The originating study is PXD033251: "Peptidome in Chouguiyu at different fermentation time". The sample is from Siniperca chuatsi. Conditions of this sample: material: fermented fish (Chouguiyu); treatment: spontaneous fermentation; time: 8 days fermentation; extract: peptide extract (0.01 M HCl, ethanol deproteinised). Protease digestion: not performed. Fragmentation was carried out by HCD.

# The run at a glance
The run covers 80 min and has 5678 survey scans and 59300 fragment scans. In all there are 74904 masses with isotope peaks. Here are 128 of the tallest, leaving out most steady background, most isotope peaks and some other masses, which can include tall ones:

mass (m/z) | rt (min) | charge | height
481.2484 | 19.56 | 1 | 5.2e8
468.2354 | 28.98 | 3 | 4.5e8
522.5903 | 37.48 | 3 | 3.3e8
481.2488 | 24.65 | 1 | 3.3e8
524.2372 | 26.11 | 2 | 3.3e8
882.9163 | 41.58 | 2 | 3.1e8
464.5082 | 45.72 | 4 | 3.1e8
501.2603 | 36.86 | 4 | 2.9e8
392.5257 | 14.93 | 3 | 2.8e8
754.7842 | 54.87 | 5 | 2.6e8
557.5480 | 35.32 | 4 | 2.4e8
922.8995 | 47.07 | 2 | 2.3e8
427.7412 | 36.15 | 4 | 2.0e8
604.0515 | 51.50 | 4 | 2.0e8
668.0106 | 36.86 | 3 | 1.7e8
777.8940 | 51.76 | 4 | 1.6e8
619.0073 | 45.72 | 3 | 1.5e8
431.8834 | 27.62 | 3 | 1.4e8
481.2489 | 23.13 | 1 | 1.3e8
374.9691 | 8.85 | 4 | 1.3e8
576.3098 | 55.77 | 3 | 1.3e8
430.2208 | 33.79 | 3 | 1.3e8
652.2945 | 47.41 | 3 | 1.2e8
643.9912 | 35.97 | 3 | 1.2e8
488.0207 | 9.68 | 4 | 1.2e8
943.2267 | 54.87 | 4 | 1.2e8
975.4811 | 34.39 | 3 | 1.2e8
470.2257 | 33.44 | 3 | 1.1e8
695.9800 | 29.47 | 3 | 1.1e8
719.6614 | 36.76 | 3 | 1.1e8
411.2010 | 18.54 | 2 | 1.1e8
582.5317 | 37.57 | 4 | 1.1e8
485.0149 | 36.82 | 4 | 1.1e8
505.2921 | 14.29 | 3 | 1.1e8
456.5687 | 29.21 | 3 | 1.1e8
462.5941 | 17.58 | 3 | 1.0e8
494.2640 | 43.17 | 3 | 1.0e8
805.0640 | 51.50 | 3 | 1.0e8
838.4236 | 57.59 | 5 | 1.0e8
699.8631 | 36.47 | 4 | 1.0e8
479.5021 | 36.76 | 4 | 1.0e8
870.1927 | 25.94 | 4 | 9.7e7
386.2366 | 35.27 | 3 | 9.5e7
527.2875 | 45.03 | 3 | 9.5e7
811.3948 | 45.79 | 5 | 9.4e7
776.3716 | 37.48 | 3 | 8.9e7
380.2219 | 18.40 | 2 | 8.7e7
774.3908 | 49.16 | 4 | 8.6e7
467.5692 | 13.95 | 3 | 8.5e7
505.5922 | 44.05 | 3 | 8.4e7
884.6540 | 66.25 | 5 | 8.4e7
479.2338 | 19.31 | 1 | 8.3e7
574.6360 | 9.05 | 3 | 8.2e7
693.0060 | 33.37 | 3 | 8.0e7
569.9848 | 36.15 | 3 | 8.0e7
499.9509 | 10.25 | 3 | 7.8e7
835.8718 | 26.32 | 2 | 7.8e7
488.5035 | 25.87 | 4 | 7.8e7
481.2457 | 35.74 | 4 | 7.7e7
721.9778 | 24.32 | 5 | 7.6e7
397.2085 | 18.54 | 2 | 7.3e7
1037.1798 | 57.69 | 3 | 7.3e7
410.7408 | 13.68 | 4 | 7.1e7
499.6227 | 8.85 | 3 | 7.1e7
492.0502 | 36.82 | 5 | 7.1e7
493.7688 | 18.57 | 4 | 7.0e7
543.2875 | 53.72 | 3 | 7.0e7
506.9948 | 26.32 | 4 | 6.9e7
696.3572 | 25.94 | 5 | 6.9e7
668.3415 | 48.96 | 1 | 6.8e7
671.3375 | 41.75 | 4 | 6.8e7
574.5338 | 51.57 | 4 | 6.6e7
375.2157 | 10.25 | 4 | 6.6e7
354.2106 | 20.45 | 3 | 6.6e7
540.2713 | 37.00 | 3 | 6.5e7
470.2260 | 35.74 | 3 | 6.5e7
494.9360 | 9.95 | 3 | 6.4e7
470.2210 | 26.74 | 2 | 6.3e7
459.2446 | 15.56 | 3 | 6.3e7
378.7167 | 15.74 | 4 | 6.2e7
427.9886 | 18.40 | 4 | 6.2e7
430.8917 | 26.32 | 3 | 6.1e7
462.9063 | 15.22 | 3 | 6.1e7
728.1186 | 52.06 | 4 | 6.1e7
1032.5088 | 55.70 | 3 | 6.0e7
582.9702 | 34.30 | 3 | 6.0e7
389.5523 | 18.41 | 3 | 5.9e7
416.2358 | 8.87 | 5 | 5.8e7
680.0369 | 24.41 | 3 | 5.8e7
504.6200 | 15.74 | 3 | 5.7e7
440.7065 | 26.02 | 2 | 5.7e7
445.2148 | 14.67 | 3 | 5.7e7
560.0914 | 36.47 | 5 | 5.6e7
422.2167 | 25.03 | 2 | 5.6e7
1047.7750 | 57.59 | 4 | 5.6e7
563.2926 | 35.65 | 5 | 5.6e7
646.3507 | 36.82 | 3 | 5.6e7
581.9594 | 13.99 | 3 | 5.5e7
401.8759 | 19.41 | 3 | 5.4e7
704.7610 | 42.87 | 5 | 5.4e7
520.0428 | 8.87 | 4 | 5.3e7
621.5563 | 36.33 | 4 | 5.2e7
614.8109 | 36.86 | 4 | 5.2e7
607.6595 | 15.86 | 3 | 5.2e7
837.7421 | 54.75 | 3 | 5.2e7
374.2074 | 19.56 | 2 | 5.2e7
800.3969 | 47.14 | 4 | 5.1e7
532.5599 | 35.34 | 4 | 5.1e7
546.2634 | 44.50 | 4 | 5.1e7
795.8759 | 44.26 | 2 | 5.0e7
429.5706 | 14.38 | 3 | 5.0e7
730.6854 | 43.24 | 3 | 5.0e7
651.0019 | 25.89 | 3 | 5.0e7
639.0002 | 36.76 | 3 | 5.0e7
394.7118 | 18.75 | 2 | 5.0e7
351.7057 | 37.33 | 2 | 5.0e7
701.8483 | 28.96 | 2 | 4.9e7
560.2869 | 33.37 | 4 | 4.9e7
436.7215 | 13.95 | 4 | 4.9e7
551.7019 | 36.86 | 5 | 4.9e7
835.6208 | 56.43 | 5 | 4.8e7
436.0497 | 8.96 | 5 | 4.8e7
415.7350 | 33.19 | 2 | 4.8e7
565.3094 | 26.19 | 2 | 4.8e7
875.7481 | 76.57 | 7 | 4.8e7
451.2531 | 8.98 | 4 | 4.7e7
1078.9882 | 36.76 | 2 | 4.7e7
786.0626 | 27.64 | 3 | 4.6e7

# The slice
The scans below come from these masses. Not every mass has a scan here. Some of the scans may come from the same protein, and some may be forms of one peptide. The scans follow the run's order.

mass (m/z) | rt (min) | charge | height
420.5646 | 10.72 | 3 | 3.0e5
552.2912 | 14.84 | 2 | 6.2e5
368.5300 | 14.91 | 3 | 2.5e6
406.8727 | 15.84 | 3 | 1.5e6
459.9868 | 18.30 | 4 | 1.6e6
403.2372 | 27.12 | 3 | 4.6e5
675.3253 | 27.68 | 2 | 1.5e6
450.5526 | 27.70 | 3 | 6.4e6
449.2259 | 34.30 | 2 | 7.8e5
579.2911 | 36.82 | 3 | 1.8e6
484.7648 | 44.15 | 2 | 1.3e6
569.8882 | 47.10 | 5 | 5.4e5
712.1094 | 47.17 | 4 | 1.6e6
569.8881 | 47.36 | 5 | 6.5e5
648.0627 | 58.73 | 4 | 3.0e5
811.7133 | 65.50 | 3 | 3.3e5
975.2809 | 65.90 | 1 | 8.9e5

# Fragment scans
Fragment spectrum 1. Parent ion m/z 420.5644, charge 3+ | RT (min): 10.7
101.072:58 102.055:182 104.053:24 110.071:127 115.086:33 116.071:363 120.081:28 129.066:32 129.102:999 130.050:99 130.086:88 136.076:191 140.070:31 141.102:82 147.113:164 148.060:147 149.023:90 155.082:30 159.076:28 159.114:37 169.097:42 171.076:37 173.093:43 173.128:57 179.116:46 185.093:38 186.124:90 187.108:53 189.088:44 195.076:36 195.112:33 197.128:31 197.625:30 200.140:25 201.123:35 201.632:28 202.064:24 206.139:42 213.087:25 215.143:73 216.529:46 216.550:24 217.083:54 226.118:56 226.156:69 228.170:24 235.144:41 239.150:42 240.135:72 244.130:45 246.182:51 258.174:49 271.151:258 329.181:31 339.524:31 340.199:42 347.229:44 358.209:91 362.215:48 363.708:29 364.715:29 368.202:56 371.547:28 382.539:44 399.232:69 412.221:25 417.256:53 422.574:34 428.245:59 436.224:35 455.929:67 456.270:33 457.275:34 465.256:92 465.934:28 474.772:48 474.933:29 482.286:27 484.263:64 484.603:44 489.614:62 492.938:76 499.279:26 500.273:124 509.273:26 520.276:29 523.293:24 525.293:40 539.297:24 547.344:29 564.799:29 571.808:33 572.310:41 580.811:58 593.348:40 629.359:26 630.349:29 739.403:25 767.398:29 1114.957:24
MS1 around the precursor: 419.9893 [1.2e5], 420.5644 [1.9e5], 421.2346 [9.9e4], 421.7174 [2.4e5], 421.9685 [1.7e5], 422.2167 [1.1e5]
Assignment: RNPPKYDKIE [near certain, 99%]
Ion assignments:
148.060: y1 +E
271.151: b2 +RN
368.202: b3 +P
465.256: b4 +P
593.348: b5 +K
436.224: b7 2+ +YD
500.273: b8 2+ +K
130.050: y1-H2O
102.055: imm. E
136.076: imm. Y

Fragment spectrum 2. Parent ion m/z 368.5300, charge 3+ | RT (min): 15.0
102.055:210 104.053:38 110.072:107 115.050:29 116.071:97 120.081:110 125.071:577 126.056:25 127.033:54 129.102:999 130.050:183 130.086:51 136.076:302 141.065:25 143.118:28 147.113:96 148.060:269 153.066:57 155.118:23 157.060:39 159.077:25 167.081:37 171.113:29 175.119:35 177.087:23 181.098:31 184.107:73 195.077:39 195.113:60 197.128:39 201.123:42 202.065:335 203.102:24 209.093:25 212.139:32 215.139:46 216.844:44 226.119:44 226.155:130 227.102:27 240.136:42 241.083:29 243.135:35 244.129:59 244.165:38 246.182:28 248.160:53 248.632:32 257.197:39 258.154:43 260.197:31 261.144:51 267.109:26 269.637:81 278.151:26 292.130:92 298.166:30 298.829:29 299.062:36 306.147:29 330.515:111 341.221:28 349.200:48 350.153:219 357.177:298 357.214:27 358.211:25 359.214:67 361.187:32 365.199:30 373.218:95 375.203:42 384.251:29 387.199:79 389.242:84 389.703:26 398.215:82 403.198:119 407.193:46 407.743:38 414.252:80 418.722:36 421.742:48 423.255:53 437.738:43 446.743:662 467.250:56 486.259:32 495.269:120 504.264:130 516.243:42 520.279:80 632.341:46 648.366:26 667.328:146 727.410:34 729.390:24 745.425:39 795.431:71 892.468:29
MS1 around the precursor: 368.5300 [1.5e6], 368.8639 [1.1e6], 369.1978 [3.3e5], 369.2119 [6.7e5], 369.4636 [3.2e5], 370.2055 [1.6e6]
Assignment: NPPKYDKIE [near certain, 99%]
Ion assignments:
148.060: y1 +E
261.144: y2 +I
389.242: y3 +K
504.264: y4 +D
667.328: y5 +Y
795.431: y6 +K
398.215: y6 2+
892.468: y7 +P
446.743: y7 2+
298.166: y7 3+
495.269: y8 2+ +P
330.515: y8 3+
130.050: y1-H2O
243.135: y2-H2O
486.259: y4-H2O
389.703: y6-NH3 2+
437.738: y7-H2O 2+
195.077: b2-NH3
292.130: b3-NH3
184.107: a2
357.214: internal-DKI
407.193: internal-KYD
520.279: internal-YDKI
632.341: internal-PKYDK
729.390: internal-PPKYDK
745.425: internal-PKYDKI
102.055: imm. E
136.076: imm. Y

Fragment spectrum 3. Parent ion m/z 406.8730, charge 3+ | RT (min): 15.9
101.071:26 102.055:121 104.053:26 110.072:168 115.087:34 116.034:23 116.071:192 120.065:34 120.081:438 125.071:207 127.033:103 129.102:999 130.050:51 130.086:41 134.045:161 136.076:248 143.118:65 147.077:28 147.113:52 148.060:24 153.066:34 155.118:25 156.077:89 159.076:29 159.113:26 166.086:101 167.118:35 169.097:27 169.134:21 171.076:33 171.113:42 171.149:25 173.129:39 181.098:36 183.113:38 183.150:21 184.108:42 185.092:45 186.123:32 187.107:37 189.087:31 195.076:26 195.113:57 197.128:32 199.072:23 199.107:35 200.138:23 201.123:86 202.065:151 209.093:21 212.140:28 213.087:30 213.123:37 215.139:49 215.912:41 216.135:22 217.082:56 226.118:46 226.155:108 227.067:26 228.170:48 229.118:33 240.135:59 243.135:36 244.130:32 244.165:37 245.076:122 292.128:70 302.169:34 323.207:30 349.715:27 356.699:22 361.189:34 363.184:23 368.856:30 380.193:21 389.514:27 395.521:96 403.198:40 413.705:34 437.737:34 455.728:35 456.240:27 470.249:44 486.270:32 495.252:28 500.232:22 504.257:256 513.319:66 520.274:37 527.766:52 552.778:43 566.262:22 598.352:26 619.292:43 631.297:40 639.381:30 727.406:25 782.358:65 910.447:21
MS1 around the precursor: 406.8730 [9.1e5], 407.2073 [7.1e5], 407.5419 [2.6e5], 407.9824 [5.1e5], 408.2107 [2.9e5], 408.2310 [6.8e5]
Compared with scan 2, the neutral mass is about 115.03 Da heavier. Shifted by that mass, divided by the ion's charge: scan 2's y4 to 619.292 (y5 here), y5 to 782.358 (y6 here), y6 to 910.447 (y7 here), y6 2+ to 455.728 (y7 2+ here), y8 2+ to 552.778 (y9 2+ here).
Assignment: NPPKYDKIED [near certain, 98%]
Ion assignments:
134.045: y1 +D
504.257: y4 +KIE
619.292: y5 +D
782.358: y6 +Y
910.447: y7 +K
455.728: y7 2+
552.778: y9 2+ +PP
368.856: y9 3+
116.034: y1-H2O
245.076: y2-H2O
495.252: y8-H2O 2+
195.076: b2-NH3
292.128: b3-NH3
413.705: b7-NH3 2+
470.249: b8-NH3 2+
184.108: a2
102.055: imm. E
136.076: imm. Y

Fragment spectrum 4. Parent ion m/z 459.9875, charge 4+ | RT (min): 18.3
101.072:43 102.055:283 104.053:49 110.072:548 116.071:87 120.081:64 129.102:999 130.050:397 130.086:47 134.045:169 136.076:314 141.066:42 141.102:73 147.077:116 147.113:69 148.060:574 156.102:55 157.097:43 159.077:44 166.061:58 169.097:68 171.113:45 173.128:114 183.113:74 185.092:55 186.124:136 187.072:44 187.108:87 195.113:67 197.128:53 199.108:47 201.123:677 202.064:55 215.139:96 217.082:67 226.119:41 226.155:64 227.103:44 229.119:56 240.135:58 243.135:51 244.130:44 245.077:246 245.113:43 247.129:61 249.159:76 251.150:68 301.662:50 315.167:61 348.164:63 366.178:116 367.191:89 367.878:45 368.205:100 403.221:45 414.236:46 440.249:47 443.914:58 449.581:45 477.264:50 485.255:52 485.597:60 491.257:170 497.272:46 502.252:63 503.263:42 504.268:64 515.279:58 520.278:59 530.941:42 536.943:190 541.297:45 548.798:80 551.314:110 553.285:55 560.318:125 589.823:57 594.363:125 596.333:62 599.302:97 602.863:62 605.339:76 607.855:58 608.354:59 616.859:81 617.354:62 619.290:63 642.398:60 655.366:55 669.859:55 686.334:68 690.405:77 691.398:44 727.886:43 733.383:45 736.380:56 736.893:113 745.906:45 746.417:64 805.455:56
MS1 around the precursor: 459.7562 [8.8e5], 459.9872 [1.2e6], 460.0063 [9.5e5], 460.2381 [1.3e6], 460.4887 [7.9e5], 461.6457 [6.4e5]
Compared with scan 3, this peptide measures about 618.32 Da heavier. Recurring here: scan 3's y1, y4 and y5.
Assignment: DIHPRNPPKYDKIED [very likely, 90%]
Ion assignments:
134.045: y1 +D
504.268: y4 +KIE
619.290: y5 +D
736.380: y12 2+
491.257: y12 3+
536.943: y13 3+ +H
229.119: b2 +DI
366.178: b3 +H
367.191: b6 2+ +PRN
245.077: y2-H2O
348.164: b3-H2O
201.123: a2
368.205: internal-PRN
520.278: internal-YDKI
690.405: internal-PRNPPK
102.055: imm. E
110.072: imm. H
136.076: imm. Y

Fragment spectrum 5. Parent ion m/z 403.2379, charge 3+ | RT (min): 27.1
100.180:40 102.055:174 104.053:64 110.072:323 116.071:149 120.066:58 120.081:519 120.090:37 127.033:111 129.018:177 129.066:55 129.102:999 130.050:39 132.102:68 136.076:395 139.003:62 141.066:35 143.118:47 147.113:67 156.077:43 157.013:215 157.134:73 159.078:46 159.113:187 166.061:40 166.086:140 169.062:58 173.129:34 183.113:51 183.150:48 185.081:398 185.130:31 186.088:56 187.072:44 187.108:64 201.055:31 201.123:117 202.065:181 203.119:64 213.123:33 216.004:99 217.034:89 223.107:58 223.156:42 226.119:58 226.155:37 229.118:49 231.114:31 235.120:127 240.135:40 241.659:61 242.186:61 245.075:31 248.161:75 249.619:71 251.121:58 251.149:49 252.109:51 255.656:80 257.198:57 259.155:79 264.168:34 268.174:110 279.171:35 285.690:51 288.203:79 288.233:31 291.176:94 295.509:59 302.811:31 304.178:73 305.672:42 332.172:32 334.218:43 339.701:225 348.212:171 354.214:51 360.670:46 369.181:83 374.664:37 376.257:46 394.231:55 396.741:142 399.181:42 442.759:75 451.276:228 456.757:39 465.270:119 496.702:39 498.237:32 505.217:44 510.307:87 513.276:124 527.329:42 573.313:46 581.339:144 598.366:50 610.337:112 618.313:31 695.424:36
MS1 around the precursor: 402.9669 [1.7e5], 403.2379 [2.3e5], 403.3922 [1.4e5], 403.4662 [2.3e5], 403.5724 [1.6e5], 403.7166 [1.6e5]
Assignment: KRIEAPPHIF [near certain, 99%]
Ion assignments:
166.086: y1 +F
279.171: y2 +I
513.276: y4 +PH
610.337: y5 +P
305.672: y5 2+
527.329: b4
264.168: b4 2+
598.366: b5 +A
695.424: b6 +P
348.212: b6 2+
396.741: b7 2+ +P
465.270: b8 2+ +H
268.174: b2-NH3
510.307: b4-NH3
255.656: b4-NH3 2+
581.339: b5-NH3
291.176: b5-NH3 2+
339.701: b6-NH3 2+
456.757: b8-NH3 2+
332.172: internal-PPH
102.055: imm. E
110.072: imm. H
120.081: imm. F

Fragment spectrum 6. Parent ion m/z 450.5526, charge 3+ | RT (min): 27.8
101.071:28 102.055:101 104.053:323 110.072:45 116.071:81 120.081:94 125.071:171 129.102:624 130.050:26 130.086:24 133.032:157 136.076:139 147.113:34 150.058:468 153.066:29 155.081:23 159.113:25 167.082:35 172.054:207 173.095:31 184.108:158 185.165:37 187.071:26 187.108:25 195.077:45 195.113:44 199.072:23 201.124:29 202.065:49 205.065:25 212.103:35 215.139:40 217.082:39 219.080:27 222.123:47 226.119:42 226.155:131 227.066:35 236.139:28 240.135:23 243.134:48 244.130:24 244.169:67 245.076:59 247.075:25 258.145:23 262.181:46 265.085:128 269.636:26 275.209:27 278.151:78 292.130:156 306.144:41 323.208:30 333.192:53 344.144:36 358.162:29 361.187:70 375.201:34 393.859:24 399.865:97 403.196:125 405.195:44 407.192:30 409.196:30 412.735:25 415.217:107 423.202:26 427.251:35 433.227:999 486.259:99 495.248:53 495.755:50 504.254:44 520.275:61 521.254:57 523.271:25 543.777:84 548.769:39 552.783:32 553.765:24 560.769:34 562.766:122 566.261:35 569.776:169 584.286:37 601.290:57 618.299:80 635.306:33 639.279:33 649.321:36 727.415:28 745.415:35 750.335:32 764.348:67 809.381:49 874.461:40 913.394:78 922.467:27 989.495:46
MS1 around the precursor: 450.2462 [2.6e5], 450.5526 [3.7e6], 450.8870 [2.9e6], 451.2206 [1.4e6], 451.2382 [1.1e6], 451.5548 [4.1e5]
Against scan 3, this peptide measures about 131.04 Da heavier. Moved by the same mass, divided by the ion's charge: that scan's y1 to 265.085 (y2 here), y4 to 635.306 (y5 here), y5 to 750.335 (y6 here), y6 to 913.394 (y7 here), y7 2+ to 521.254 (y8 2+ here).
Assignment: NPPKYDKIEDM [near certain, 99%]
Ion assignments:
150.058: y1 +M
265.085: y2 +D
635.306: y5 +KIE
750.335: y6 +D
913.394: y7 +Y
521.254: y8 2+ +K
569.776: y9 2+ +P
618.299: y10 2+ +P
212.103: b2 +NP
247.075: y2-H2O
560.769: y9-H2O 2+
195.077: b2-NH3
292.130: b3-NH3
184.108: a2
323.208: internal-PPK
358.162: internal-IED
407.192: internal-KYD
486.259: internal-DKIE
520.275: internal-YDKI
102.055: imm. E
104.053: imm. M
136.076: imm. Y

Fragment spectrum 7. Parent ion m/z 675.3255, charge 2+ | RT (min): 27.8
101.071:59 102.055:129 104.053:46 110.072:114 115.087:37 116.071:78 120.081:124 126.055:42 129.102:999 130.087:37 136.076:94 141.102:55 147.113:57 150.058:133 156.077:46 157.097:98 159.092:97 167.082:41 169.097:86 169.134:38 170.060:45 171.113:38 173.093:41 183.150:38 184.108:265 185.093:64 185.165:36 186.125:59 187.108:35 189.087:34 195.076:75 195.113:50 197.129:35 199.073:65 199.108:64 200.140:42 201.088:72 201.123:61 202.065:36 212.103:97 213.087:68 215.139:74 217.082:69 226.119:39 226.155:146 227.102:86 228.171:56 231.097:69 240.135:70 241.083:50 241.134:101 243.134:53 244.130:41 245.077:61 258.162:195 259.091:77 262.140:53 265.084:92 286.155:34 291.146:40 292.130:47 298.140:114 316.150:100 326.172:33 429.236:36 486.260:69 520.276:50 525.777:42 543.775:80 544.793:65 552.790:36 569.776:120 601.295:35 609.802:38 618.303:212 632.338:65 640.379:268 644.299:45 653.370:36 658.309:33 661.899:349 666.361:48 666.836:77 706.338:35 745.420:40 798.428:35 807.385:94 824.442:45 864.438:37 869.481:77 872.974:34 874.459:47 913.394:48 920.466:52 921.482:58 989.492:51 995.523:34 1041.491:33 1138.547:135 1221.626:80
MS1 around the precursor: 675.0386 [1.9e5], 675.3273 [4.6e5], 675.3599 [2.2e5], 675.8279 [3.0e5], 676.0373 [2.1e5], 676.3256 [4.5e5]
Same neutral mass as scan 6, at another charge and at about the same time. Shared peaks include scan 6's b2, y1, y2, y7, y9 2+ and y10 2+.
Assignment: NPPKYDKIEDM [very likely, 95%]
Ion assignments:
150.058: y1 +M
265.084: y2 +D
913.394: y7
1041.491: y8 +K
1138.547: y9 +P
569.776: y9 2+
618.303: y10 2+ +P
212.103: b2 +NP
195.076: b2-NH3
291.146: b3-H2O
292.130: b3-NH3
184.108: a2
102.055: imm. E
104.053: imm. M
136.076: imm. Y

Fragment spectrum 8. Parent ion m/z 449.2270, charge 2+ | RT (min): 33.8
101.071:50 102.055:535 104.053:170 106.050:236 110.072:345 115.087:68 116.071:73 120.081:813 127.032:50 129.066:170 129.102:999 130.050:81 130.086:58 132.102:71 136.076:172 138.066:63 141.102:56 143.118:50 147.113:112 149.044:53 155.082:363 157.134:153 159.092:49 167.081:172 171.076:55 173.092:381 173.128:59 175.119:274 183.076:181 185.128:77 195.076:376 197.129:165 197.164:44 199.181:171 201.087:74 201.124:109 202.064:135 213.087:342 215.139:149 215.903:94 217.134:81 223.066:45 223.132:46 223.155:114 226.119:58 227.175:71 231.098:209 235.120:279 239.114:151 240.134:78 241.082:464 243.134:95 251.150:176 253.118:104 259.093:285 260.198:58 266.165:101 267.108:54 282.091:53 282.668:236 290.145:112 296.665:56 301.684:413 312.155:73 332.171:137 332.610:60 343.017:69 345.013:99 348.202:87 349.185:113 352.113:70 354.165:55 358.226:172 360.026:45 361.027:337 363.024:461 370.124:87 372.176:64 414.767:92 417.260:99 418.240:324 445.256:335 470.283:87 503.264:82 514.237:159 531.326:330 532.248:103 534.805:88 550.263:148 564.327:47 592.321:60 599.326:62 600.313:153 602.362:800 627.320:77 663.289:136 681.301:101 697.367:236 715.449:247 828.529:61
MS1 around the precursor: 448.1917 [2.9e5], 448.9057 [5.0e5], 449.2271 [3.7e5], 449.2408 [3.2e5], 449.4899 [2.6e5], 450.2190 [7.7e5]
Assignment: EAPPHIFS [very likely, 95%]
Ion assignments:
106.050: y1 +S
253.118: y2 +F
503.264: y4 +HI
600.313: y5 +P
697.367: y6 +P
349.185: y6 2+
201.087: b2 +EA
532.248: b5 +PPH
243.134: y4-H2O 2+
183.076: b2-H2O
514.237: b5-H2O
627.320: b6-H2O
102.055: a1
173.092: a2
332.171: internal-PPH
348.202: internal-PHI
445.256: internal-PPHI
592.321: internal-PPHIF
110.072: imm. H
120.081: imm. F

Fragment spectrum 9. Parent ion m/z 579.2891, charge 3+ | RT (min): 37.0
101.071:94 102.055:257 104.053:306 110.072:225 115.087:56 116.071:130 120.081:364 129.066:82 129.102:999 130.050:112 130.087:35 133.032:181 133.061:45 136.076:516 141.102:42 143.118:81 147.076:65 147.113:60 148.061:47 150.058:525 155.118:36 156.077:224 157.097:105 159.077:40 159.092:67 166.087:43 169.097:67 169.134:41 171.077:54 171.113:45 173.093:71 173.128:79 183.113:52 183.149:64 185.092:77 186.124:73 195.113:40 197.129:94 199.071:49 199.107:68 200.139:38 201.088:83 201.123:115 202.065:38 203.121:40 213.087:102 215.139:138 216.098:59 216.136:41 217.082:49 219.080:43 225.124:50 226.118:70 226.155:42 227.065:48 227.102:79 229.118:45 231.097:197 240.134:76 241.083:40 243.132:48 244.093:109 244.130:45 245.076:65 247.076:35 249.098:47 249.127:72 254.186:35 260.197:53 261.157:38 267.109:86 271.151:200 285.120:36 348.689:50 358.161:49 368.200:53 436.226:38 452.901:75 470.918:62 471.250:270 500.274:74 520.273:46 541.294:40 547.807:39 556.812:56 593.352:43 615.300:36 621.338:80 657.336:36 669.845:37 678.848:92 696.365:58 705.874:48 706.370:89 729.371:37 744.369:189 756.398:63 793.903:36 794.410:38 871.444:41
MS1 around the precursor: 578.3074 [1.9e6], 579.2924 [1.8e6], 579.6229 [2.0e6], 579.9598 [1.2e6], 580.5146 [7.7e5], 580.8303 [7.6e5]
Against scan 1, this peptide measures about 476.17 Da heavier. The peaks in common include that scan's b2, b3, b5, b7 2+ and b8 2+.
Assignment: RNPPKYDKIEDMVM [near certain, 99%]
Ion assignments:
150.058: y1 +M
249.127: y2 +V
271.151: b2 +RN
368.200: b3 +P
593.352: b5 +PK
871.444: b7 +YD
436.226: b7 2+
500.274: b8 2+ +K
556.812: b9 2+ +I
621.338: b10 2+ +E
678.848: b11 2+ +D
744.369: b12 2+ +M
793.903: b13 2+ +V
547.807: b9-H2O 2+
669.845: b11-H2O 2+
358.161: internal-IED
520.273: internal-YDKI
102.055: imm. E
104.053: imm. M
136.076: imm. Y
794.410: b13 2+ M+1

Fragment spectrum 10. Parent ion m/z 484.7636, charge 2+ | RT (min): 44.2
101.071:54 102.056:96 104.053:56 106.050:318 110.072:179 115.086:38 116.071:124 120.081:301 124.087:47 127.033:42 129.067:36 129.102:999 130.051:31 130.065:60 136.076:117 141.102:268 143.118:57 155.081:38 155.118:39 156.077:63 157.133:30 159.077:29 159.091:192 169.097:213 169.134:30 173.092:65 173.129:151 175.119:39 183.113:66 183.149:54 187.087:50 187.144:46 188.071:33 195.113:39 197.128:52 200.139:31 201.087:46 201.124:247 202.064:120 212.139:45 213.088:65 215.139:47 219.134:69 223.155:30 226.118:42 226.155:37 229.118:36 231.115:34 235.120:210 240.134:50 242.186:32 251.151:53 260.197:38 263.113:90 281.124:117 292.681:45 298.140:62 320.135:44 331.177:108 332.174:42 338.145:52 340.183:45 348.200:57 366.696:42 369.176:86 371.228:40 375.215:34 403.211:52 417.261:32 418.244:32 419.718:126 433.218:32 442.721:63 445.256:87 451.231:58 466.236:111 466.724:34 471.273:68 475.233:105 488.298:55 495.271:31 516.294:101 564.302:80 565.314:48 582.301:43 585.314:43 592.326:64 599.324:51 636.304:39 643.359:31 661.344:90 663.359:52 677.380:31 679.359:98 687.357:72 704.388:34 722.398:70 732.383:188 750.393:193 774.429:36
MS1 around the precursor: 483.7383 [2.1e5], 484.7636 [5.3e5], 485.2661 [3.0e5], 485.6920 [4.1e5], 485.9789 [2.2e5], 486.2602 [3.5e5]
Assignment: APPHIFSIS [very likely, 90%]
Ion assignments:
106.050: y1 +S
219.134: y2 +I
169.097: b2 +AP
403.211: b4 +PH
516.294: b5 +I
663.359: b6 +F
750.393: b7 +S
201.124: y2-H2O
732.383: b7-H2O
366.696: b7-H2O 2+
141.102: a2
375.215: a4
488.298: a5
722.398: a7
332.174: internal-PPH
445.256: internal-PPHI
495.271: internal-PHIF
582.301: internal-PHIFS
592.326: internal-PPHIF
679.359: internal-PPHIFS
110.072: imm. H
120.081: imm. F

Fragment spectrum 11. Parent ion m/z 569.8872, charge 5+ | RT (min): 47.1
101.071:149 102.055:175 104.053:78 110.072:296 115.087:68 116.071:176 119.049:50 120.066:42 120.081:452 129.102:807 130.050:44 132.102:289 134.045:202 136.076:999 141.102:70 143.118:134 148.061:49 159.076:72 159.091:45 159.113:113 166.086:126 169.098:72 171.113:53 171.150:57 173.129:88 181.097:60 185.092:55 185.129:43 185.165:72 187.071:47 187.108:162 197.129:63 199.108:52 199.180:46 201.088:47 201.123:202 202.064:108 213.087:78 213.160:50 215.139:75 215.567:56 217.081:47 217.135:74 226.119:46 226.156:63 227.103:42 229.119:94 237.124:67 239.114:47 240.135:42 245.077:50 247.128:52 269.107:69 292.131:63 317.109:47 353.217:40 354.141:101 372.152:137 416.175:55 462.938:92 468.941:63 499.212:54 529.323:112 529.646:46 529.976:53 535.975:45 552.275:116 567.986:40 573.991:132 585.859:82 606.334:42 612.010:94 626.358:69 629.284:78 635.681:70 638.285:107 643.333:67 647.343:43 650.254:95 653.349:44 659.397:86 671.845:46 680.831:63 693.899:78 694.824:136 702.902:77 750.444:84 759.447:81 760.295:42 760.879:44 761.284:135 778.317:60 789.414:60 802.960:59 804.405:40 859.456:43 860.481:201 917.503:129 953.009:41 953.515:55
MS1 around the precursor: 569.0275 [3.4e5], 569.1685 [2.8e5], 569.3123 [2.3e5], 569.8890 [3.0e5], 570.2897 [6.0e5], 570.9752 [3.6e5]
Assignment: KKRIEAPPHIFSISDNAYQFMHTD [near certain, 99%]
Ion assignments:
134.045: y1 +D
372.152: y3 +HT
650.254: y5 +FM
778.317: y6 +Q
129.102: b2 2+ +KK
529.323: b9 2+
353.217: b9 3+
585.859: b10 2+ +I
659.397: b11 2+ +F
702.902: b12 2+ +S
468.941: b12 3+
759.447: b13 2+ +I
802.960: b14 2+ +S
860.481: b15 2+ +D
573.991: b15 3+
917.503: b16 2+ +N
612.010: b16 3+
953.009: b17 2+ +A
635.681: b17 3+
217.081: y2-H2O
354.141: y3-H2O
760.295: y6-H2O
761.284: y6-NH3
693.899: b12-H2O 2+
750.444: b13-H2O 2+
141.102: internal-AP-CO
169.098: internal-AP
173.129: internal-SI-CO
201.088: internal-EA
201.123: internal-SI
239.114: internal-HT
269.107: internal-MH
292.131: internal-YQ
317.109: internal-SDN
416.175: internal-FMH
101.071: imm. Q
102.055: imm. E
104.053: imm. M
110.072: imm. H
120.081: imm. F
136.076: imm. Y
953.515: b17 2+ M+1

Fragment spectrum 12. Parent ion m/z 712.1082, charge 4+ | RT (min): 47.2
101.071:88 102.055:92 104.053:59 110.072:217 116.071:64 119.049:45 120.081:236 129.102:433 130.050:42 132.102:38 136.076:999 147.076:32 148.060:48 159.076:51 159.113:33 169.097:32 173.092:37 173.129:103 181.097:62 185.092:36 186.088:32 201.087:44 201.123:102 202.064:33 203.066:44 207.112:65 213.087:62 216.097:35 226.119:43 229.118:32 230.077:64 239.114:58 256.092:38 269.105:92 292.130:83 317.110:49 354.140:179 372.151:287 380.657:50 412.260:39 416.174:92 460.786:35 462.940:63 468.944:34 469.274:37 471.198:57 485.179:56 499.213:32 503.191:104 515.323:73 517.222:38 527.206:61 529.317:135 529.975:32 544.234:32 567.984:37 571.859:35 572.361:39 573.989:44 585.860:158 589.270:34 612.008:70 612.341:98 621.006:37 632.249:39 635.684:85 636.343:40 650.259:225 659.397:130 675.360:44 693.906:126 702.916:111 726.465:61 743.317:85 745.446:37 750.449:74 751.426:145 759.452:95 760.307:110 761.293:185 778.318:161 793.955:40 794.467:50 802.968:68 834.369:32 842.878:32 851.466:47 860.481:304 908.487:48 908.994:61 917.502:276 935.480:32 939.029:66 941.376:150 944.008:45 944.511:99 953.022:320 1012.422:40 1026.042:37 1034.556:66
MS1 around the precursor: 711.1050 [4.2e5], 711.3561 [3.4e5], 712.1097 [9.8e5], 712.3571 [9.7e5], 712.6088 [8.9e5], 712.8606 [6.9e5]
The same neutral mass as scan 11, in a different charge state and at about the same time. Shared peaks include that scan's b15 3+, b16 2+, b16 3+, b17 2+, b17 3+, y3, y5 and y6.
Assignment: KKRIEAPPHIFSISDNAYQFMHTD [near certain, 99%]
Ion assignments:
372.151: y3 +HTD
503.191: y4 +M
650.259: y5 +F
778.318: y6 +Q
941.376: y7 +Y
471.198: y7 2+
1012.422: y8 +A
129.102: b2 2+ +KK
726.465: b6
412.260: b7 2+ +P
460.786: b8 2+ +P
529.317: b9 2+ +H
585.860: b10 2+ +I
659.397: b11 2+ +F
702.916: b12 2+ +S
468.944: b12 3+
759.452: b13 2+ +I
802.968: b14 2+ +S
860.481: b15 2+ +D
573.989: b15 3+
917.502: b16 2+ +N
612.008: b16 3+
953.022: b17 2+ +A
635.684: b17 3+
1034.556: b18 2+ +Y
354.140: y3-H2O
485.179: y4-H2O
632.249: y5-H2O
760.307: y6-H2O
761.293: y6-NH3
380.657: y6-H2O 2+
693.906: b12-H2O 2+
750.449: b13-H2O 2+
793.955: b14-H2O 2+
851.466: b15-H2O 2+
908.487: b16-H2O 2+
908.994: b16-NH3 2+
944.008: b17-H2O 2+
944.511: b17-NH3 2+
1026.042: b18-NH3 2+
169.097: internal-AP
173.092: internal-EA-CO
173.129: internal-SI-CO
186.088: internal-NA
201.087: internal-EA
201.123: internal-SI
203.066: internal-SD
230.077: internal-DN
239.114: internal-HT
269.105: internal-MH
292.130: internal-YQ
317.110: internal-SDN
416.174: internal-FMH
517.222: internal-FMHT
544.234: internal-QFMH
101.071: imm. Q
102.055: imm. E
104.053: imm. M
110.072: imm. H
120.081: imm. F
136.076: imm. Y
469.274: b12 3+ M+1
612.341: b16 3+ M+1

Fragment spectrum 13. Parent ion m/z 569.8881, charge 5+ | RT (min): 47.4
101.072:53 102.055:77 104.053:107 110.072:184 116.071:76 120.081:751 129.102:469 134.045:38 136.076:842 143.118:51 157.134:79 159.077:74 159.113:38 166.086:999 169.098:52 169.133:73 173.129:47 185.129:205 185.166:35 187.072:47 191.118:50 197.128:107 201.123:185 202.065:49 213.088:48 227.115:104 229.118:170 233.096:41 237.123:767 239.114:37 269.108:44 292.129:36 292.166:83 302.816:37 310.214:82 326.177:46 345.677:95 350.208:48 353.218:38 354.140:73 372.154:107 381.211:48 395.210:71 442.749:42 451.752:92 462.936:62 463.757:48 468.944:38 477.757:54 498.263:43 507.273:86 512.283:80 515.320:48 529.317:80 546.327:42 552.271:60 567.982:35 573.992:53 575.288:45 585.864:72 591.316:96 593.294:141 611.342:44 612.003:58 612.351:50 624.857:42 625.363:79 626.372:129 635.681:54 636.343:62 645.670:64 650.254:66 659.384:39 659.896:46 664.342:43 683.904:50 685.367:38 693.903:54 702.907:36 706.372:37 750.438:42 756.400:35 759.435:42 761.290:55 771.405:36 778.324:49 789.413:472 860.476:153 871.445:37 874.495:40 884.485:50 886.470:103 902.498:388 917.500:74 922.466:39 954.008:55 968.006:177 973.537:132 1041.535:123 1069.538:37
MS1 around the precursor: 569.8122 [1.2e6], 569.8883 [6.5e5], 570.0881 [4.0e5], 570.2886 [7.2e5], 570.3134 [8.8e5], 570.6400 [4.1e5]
Same neutral mass as scan 12, in a different charge state and at about the same time. The peaks in common include scan 12's b15 2+, b15 3+, b16 2+, b16 3+, b17 3+, y3, y5 and y6.
Assignment: KKRIEAPPHIFSISDNAYQFMHTD [near certain, 99%]
Ion assignments:
134.045: y1 +D
372.154: y3 +HT
650.254: y5 +FM
778.324: y6 +Q
129.102: b2 2+ +KK
529.317: b9 2+
353.218: b9 3+
585.864: b10 2+ +I
659.384: b11 2+ +F
702.907: b12 2+ +S
468.944: b12 3+
860.476: b15 2+ +ISD
573.992: b15 3+
917.500: b16 2+ +N
612.003: b16 3+
635.681: b17 3+ +A
354.140: y3-H2O
761.290: y6-NH3
693.903: b12-H2O 2+
750.438: b13-H2O 2+
101.072: imm. Q
102.055: imm. E
104.053: imm. M
110.072: imm. H
120.081: imm. F
136.076: imm. Y

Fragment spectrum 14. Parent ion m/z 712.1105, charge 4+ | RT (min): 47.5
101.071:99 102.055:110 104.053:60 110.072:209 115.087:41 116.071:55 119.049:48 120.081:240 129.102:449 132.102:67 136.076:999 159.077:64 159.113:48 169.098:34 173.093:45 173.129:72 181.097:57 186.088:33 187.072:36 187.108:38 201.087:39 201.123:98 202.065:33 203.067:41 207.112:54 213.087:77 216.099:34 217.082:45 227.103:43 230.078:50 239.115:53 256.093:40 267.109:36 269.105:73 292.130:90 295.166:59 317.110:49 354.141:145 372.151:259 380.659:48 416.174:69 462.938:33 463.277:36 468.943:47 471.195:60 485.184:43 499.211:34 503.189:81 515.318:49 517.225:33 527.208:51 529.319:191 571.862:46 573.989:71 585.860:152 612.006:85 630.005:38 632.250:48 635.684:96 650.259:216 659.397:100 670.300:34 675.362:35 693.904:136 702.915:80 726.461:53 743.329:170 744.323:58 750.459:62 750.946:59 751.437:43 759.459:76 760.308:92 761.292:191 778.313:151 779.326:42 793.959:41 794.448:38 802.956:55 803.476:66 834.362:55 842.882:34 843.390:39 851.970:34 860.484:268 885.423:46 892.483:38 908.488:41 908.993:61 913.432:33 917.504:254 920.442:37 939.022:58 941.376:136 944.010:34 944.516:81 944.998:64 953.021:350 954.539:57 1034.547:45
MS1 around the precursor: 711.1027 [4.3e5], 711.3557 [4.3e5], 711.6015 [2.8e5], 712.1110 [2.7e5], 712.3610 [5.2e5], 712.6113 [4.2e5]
Same neutral mass as scan 13, in a different charge state and at about the same time. Shared peaks include scan 13's b15 2+, b15 3+, b16 2+, b16 3+, b17 3+, y3, y5 and y6.
Assignment: KKRIEAPPHIFSISDNAYQFMHTD [near certain, 99%]
Ion assignments:
372.151: y3 +HTD
503.189: y4 +M
650.259: y5 +F
778.313: y6 +Q
941.376: y7 +Y
471.195: y7 2+
129.102: b2 2+ +KK
726.461: b6
529.319: b9 2+ +PPH
585.860: b10 2+ +I
659.397: b11 2+ +F
702.915: b12 2+ +S
468.943: b12 3+
759.459: b13 2+ +I
802.956: b14 2+ +S
860.484: b15 2+ +D
573.989: b15 3+
917.504: b16 2+ +N
612.006: b16 3+
953.021: b17 2+ +A
635.684: b17 3+
1034.547: b18 2+ +Y
217.082: y2-H2O
354.141: y3-H2O
485.184: y4-H2O
632.250: y5-H2O
760.308: y6-H2O
761.292: y6-NH3
380.659: y6-H2O 2+
693.904: b12-H2O 2+
750.459: b13-H2O 2+
750.946: b13-NH3 2+
793.959: b14-H2O 2+
794.448: b14-NH3 2+
851.970: b15-NH3 2+
908.488: b16-H2O 2+
908.993: b16-NH3 2+
944.010: b17-H2O 2+
944.516: b17-NH3 2+
169.098: internal-AP
173.093: internal-EA-CO
173.129: internal-SI-CO
186.088: internal-NA
201.087: internal-EA
201.123: internal-SI
203.067: internal-SD
230.078: internal-DN
239.115: internal-HT
269.105: internal-MH
292.130: internal-YQ
317.110: internal-SDN
416.174: internal-FMH
517.225: internal-FMHT
101.071: imm. Q
102.055: imm. E
104.053: imm. M
110.072: imm. H
120.081: imm. F
136.076: imm. Y

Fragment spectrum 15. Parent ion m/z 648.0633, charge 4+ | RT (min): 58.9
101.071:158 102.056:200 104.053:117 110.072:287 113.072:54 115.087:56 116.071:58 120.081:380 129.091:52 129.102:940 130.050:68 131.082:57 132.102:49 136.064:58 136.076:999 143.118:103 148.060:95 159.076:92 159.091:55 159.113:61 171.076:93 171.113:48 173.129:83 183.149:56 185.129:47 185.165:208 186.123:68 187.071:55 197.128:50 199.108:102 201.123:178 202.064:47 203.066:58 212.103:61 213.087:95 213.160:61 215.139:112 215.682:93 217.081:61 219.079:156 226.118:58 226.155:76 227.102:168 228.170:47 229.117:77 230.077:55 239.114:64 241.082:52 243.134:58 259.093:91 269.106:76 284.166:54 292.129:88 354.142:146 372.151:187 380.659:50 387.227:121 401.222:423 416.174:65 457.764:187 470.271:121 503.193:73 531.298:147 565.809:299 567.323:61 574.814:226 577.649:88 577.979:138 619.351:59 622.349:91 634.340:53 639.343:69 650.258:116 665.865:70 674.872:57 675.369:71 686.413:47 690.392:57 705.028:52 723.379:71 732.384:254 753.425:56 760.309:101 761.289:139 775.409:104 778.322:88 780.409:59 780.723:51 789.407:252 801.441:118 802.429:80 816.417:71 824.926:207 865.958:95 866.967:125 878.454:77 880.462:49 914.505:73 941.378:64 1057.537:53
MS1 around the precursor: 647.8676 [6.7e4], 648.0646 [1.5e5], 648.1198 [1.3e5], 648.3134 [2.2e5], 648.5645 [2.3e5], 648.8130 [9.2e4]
Against scan 11, the neutral mass is about 256.18 Da lighter. Recurring here: scan 11's y3, y5 and y6. Moved by the same mass, divided by the ion's charge: scan 11's b10 2+ to 457.764 (b8 2+ here), b11 2+ to 531.298 (b9 2+ here), b12 2+ to 574.814 (b10 2+ here), b14 2+ to 674.872 (b12 2+ here), b15 2+ to 732.384 (b13 2+ here).
Assignment: RIEAPPHIFSISDNAYQFMHTD [near certain, 99%]
Ion assignments:
372.151: y3 +HTD
503.193: y4 +M
650.258: y5 +F
778.322: y6 +Q
941.378: y7 +Y
470.271: b4
567.323: b5 +P
284.166: b5 2+
801.441: b7 +PH
401.222: b7 2+
457.764: b8 2+ +I
531.298: b9 2+ +F
574.814: b10 2+ +S
674.872: b12 2+ +IS
732.384: b13 2+ +D
789.407: b14 2+ +N
824.926: b15 2+ +A
217.081: y2-H2O
354.142: y3-H2O
760.309: y6-H2O
761.289: y6-NH3
380.659: y6-H2O 2+
565.809: b10-H2O 2+
622.349: b11-H2O 2+
665.865: b12-H2O 2+
723.379: b13-H2O 2+
816.417: b15-NH3 2+
173.129: internal-SI-CO
201.123: internal-SI
203.066: internal-SD
215.139: internal-IE-CO
230.077: internal-DN
239.114: internal-HT
243.134: internal-IE
269.106: internal-MH
292.129: internal-YQ
416.174: internal-FMH
101.071: imm. Q
102.056: imm. E
104.053: imm. M
110.072: imm. H
120.081: imm. F
136.076: imm. Y
675.369: b12 2+ M+1

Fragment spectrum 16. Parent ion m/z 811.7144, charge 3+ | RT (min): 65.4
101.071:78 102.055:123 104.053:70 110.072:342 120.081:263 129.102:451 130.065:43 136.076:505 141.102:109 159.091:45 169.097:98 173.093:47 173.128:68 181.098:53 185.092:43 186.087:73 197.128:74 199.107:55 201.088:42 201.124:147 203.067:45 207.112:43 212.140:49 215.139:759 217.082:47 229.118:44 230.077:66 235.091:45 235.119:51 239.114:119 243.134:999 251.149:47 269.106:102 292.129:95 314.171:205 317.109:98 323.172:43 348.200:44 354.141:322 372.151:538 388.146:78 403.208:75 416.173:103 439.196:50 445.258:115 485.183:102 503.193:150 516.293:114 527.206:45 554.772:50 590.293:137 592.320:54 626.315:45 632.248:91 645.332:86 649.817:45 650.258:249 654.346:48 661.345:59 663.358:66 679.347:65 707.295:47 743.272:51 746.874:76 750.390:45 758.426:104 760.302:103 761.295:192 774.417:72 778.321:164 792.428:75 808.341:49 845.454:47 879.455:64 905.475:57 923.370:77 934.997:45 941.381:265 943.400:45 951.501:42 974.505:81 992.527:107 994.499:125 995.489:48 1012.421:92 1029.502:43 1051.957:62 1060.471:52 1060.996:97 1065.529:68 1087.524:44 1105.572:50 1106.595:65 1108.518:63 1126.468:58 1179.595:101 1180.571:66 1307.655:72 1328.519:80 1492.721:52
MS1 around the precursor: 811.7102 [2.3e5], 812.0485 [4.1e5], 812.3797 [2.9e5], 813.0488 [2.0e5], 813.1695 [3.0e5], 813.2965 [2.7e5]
Relative to scan 15, the neutral mass is about 156.10 Da lighter. Recurring here: that scan's y3, y4, y5, y6 and y7. Shifted by that mass, divided by the ion's charge: scan 15's b4 to 314.171 (b3 here), b7 to 645.332 (b6 here), b7 2+ to 323.172 (b6 2+ here), b13 2+ to 654.346 (b12 2+ here), b15 2+ to 746.874 (b14 2+ here).
Assignment: IEAPPHIFSISDNAYQFMHTD [near certain, 99%]
Ion assignments:
235.091: y2 +TD
372.151: y3 +H
503.193: y4 +M
650.258: y5 +F
778.321: y6 +Q
941.381: y7 +Y
1012.421: y8 +A
1126.468: y9 +N
1328.519: y11 +SD
1060.471: y18 2+
243.134: b2 +IE
314.171: b3 +A
645.332: b6 +PPH
323.172: b6 2+
758.426: b7 +I
905.475: b8 +F
992.527: b9 +S
1307.655: b12 +ISD
654.346: b12 2+
1492.721: b14 +NA
746.874: b14 2+
217.082: y2-H2O
354.141: y3-H2O
485.183: y4-H2O
632.248: y5-H2O
760.302: y6-H2O
761.295: y6-NH3
923.370: y7-H2O
1051.957: y18-NH3 2+
974.505: b9-H2O
215.139: a2
141.102: internal-AP-CO
169.097: internal-AP
173.093: internal-EA-CO
173.128: internal-SI-CO
186.087: internal-NA
201.088: internal-EA
201.124: internal-SI
203.067: internal-SD
230.077: internal-DN
235.119: internal-PH
239.114: internal-HT
251.149: internal-HI
269.106: internal-MH
292.129: internal-YQ
317.109: internal-SDN
348.200: internal-PHI
388.146: internal-SDNA
403.208: internal-APPH
416.173: internal-FMH
439.196: internal-YQF
445.258: internal-PPHI
592.320: internal-PPHIF
101.071: imm. Q
102.055: imm. E
104.053: imm. M
110.072: imm. H
120.081: imm. F
136.076: imm. Y

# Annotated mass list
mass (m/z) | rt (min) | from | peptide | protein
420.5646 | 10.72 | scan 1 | RNPPKYDKIE | Fast skeletal muscle myosin heavy chain isoform 3 (G0YU50)
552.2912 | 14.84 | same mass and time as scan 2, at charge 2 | NPPKYDKIE | Fast skeletal muscle myosin heavy chain isoform 3 (G0YU50)
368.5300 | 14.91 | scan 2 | NPPKYDKIE | Fast skeletal muscle myosin heavy chain isoform 3 (G0YU50)
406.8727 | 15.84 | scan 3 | NPPKYDKIED | Fast skeletal muscle myosin heavy chain isoform 3 (G0YU50)
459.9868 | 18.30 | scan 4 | DIHPRNPPKYDKIED | Fast skeletal muscle myosin heavy chain isoform 3 (G0YU50)
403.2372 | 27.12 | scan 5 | KRIEAPPHIF | Fast skeletal muscle myosin heavy chain isoform 3 (G0YU50)
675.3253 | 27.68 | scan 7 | NPPKYDKIEDM | Fast skeletal muscle myosin heavy chain isoform 3 (G0YU50)
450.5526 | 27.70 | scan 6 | NPPKYDKIEDM | Fast skeletal muscle myosin heavy chain isoform 3 (G0YU50)
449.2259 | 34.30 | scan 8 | EAPPHIFS | Fast skeletal muscle myosin heavy chain isoform 3 (G0YU50)
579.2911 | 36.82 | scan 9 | RNPPKYDKIEDMVM | Fast skeletal muscle myosin heavy chain isoform 3 (G0YU50)
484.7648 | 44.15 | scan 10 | APPHIFSIS | Fast skeletal muscle myosin heavy chain isoform 3 (G0YU50)
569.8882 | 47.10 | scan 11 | KKRIEAPPHIFSISDNAYQFMHTD | Fast skeletal muscle myosin heavy chain isoform 3 (G0YU50)
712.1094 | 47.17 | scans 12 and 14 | KKRIEAPPHIFSISDNAYQFMHTD | Fast skeletal muscle myosin heavy chain isoform 3 (G0YU50)
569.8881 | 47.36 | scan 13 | KKRIEAPPHIFSISDNAYQFMHTD | Fast skeletal muscle myosin heavy chain isoform 3 (G0YU50)
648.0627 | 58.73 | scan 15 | RIEAPPHIFSISDNAYQFMHTD | Fast skeletal muscle myosin heavy chain isoform 3 (G0YU50)
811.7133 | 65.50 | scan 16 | IEAPPHIFSISDNAYQFMHTD | Fast skeletal muscle myosin heavy chain isoform 3 (G0YU50)
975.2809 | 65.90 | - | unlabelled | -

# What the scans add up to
- Scans 1, 2, 3, 4, 5, 6, 7, 8, 9, 10, 11, 12, 13, 14, 15 and 16: 12 peptides of Fast skeletal muscle myosin heavy chain isoform 3 (G0YU50, Siniperca chuatsi). These scans cover residues 76-93 and 146-169 of its 1937 residues.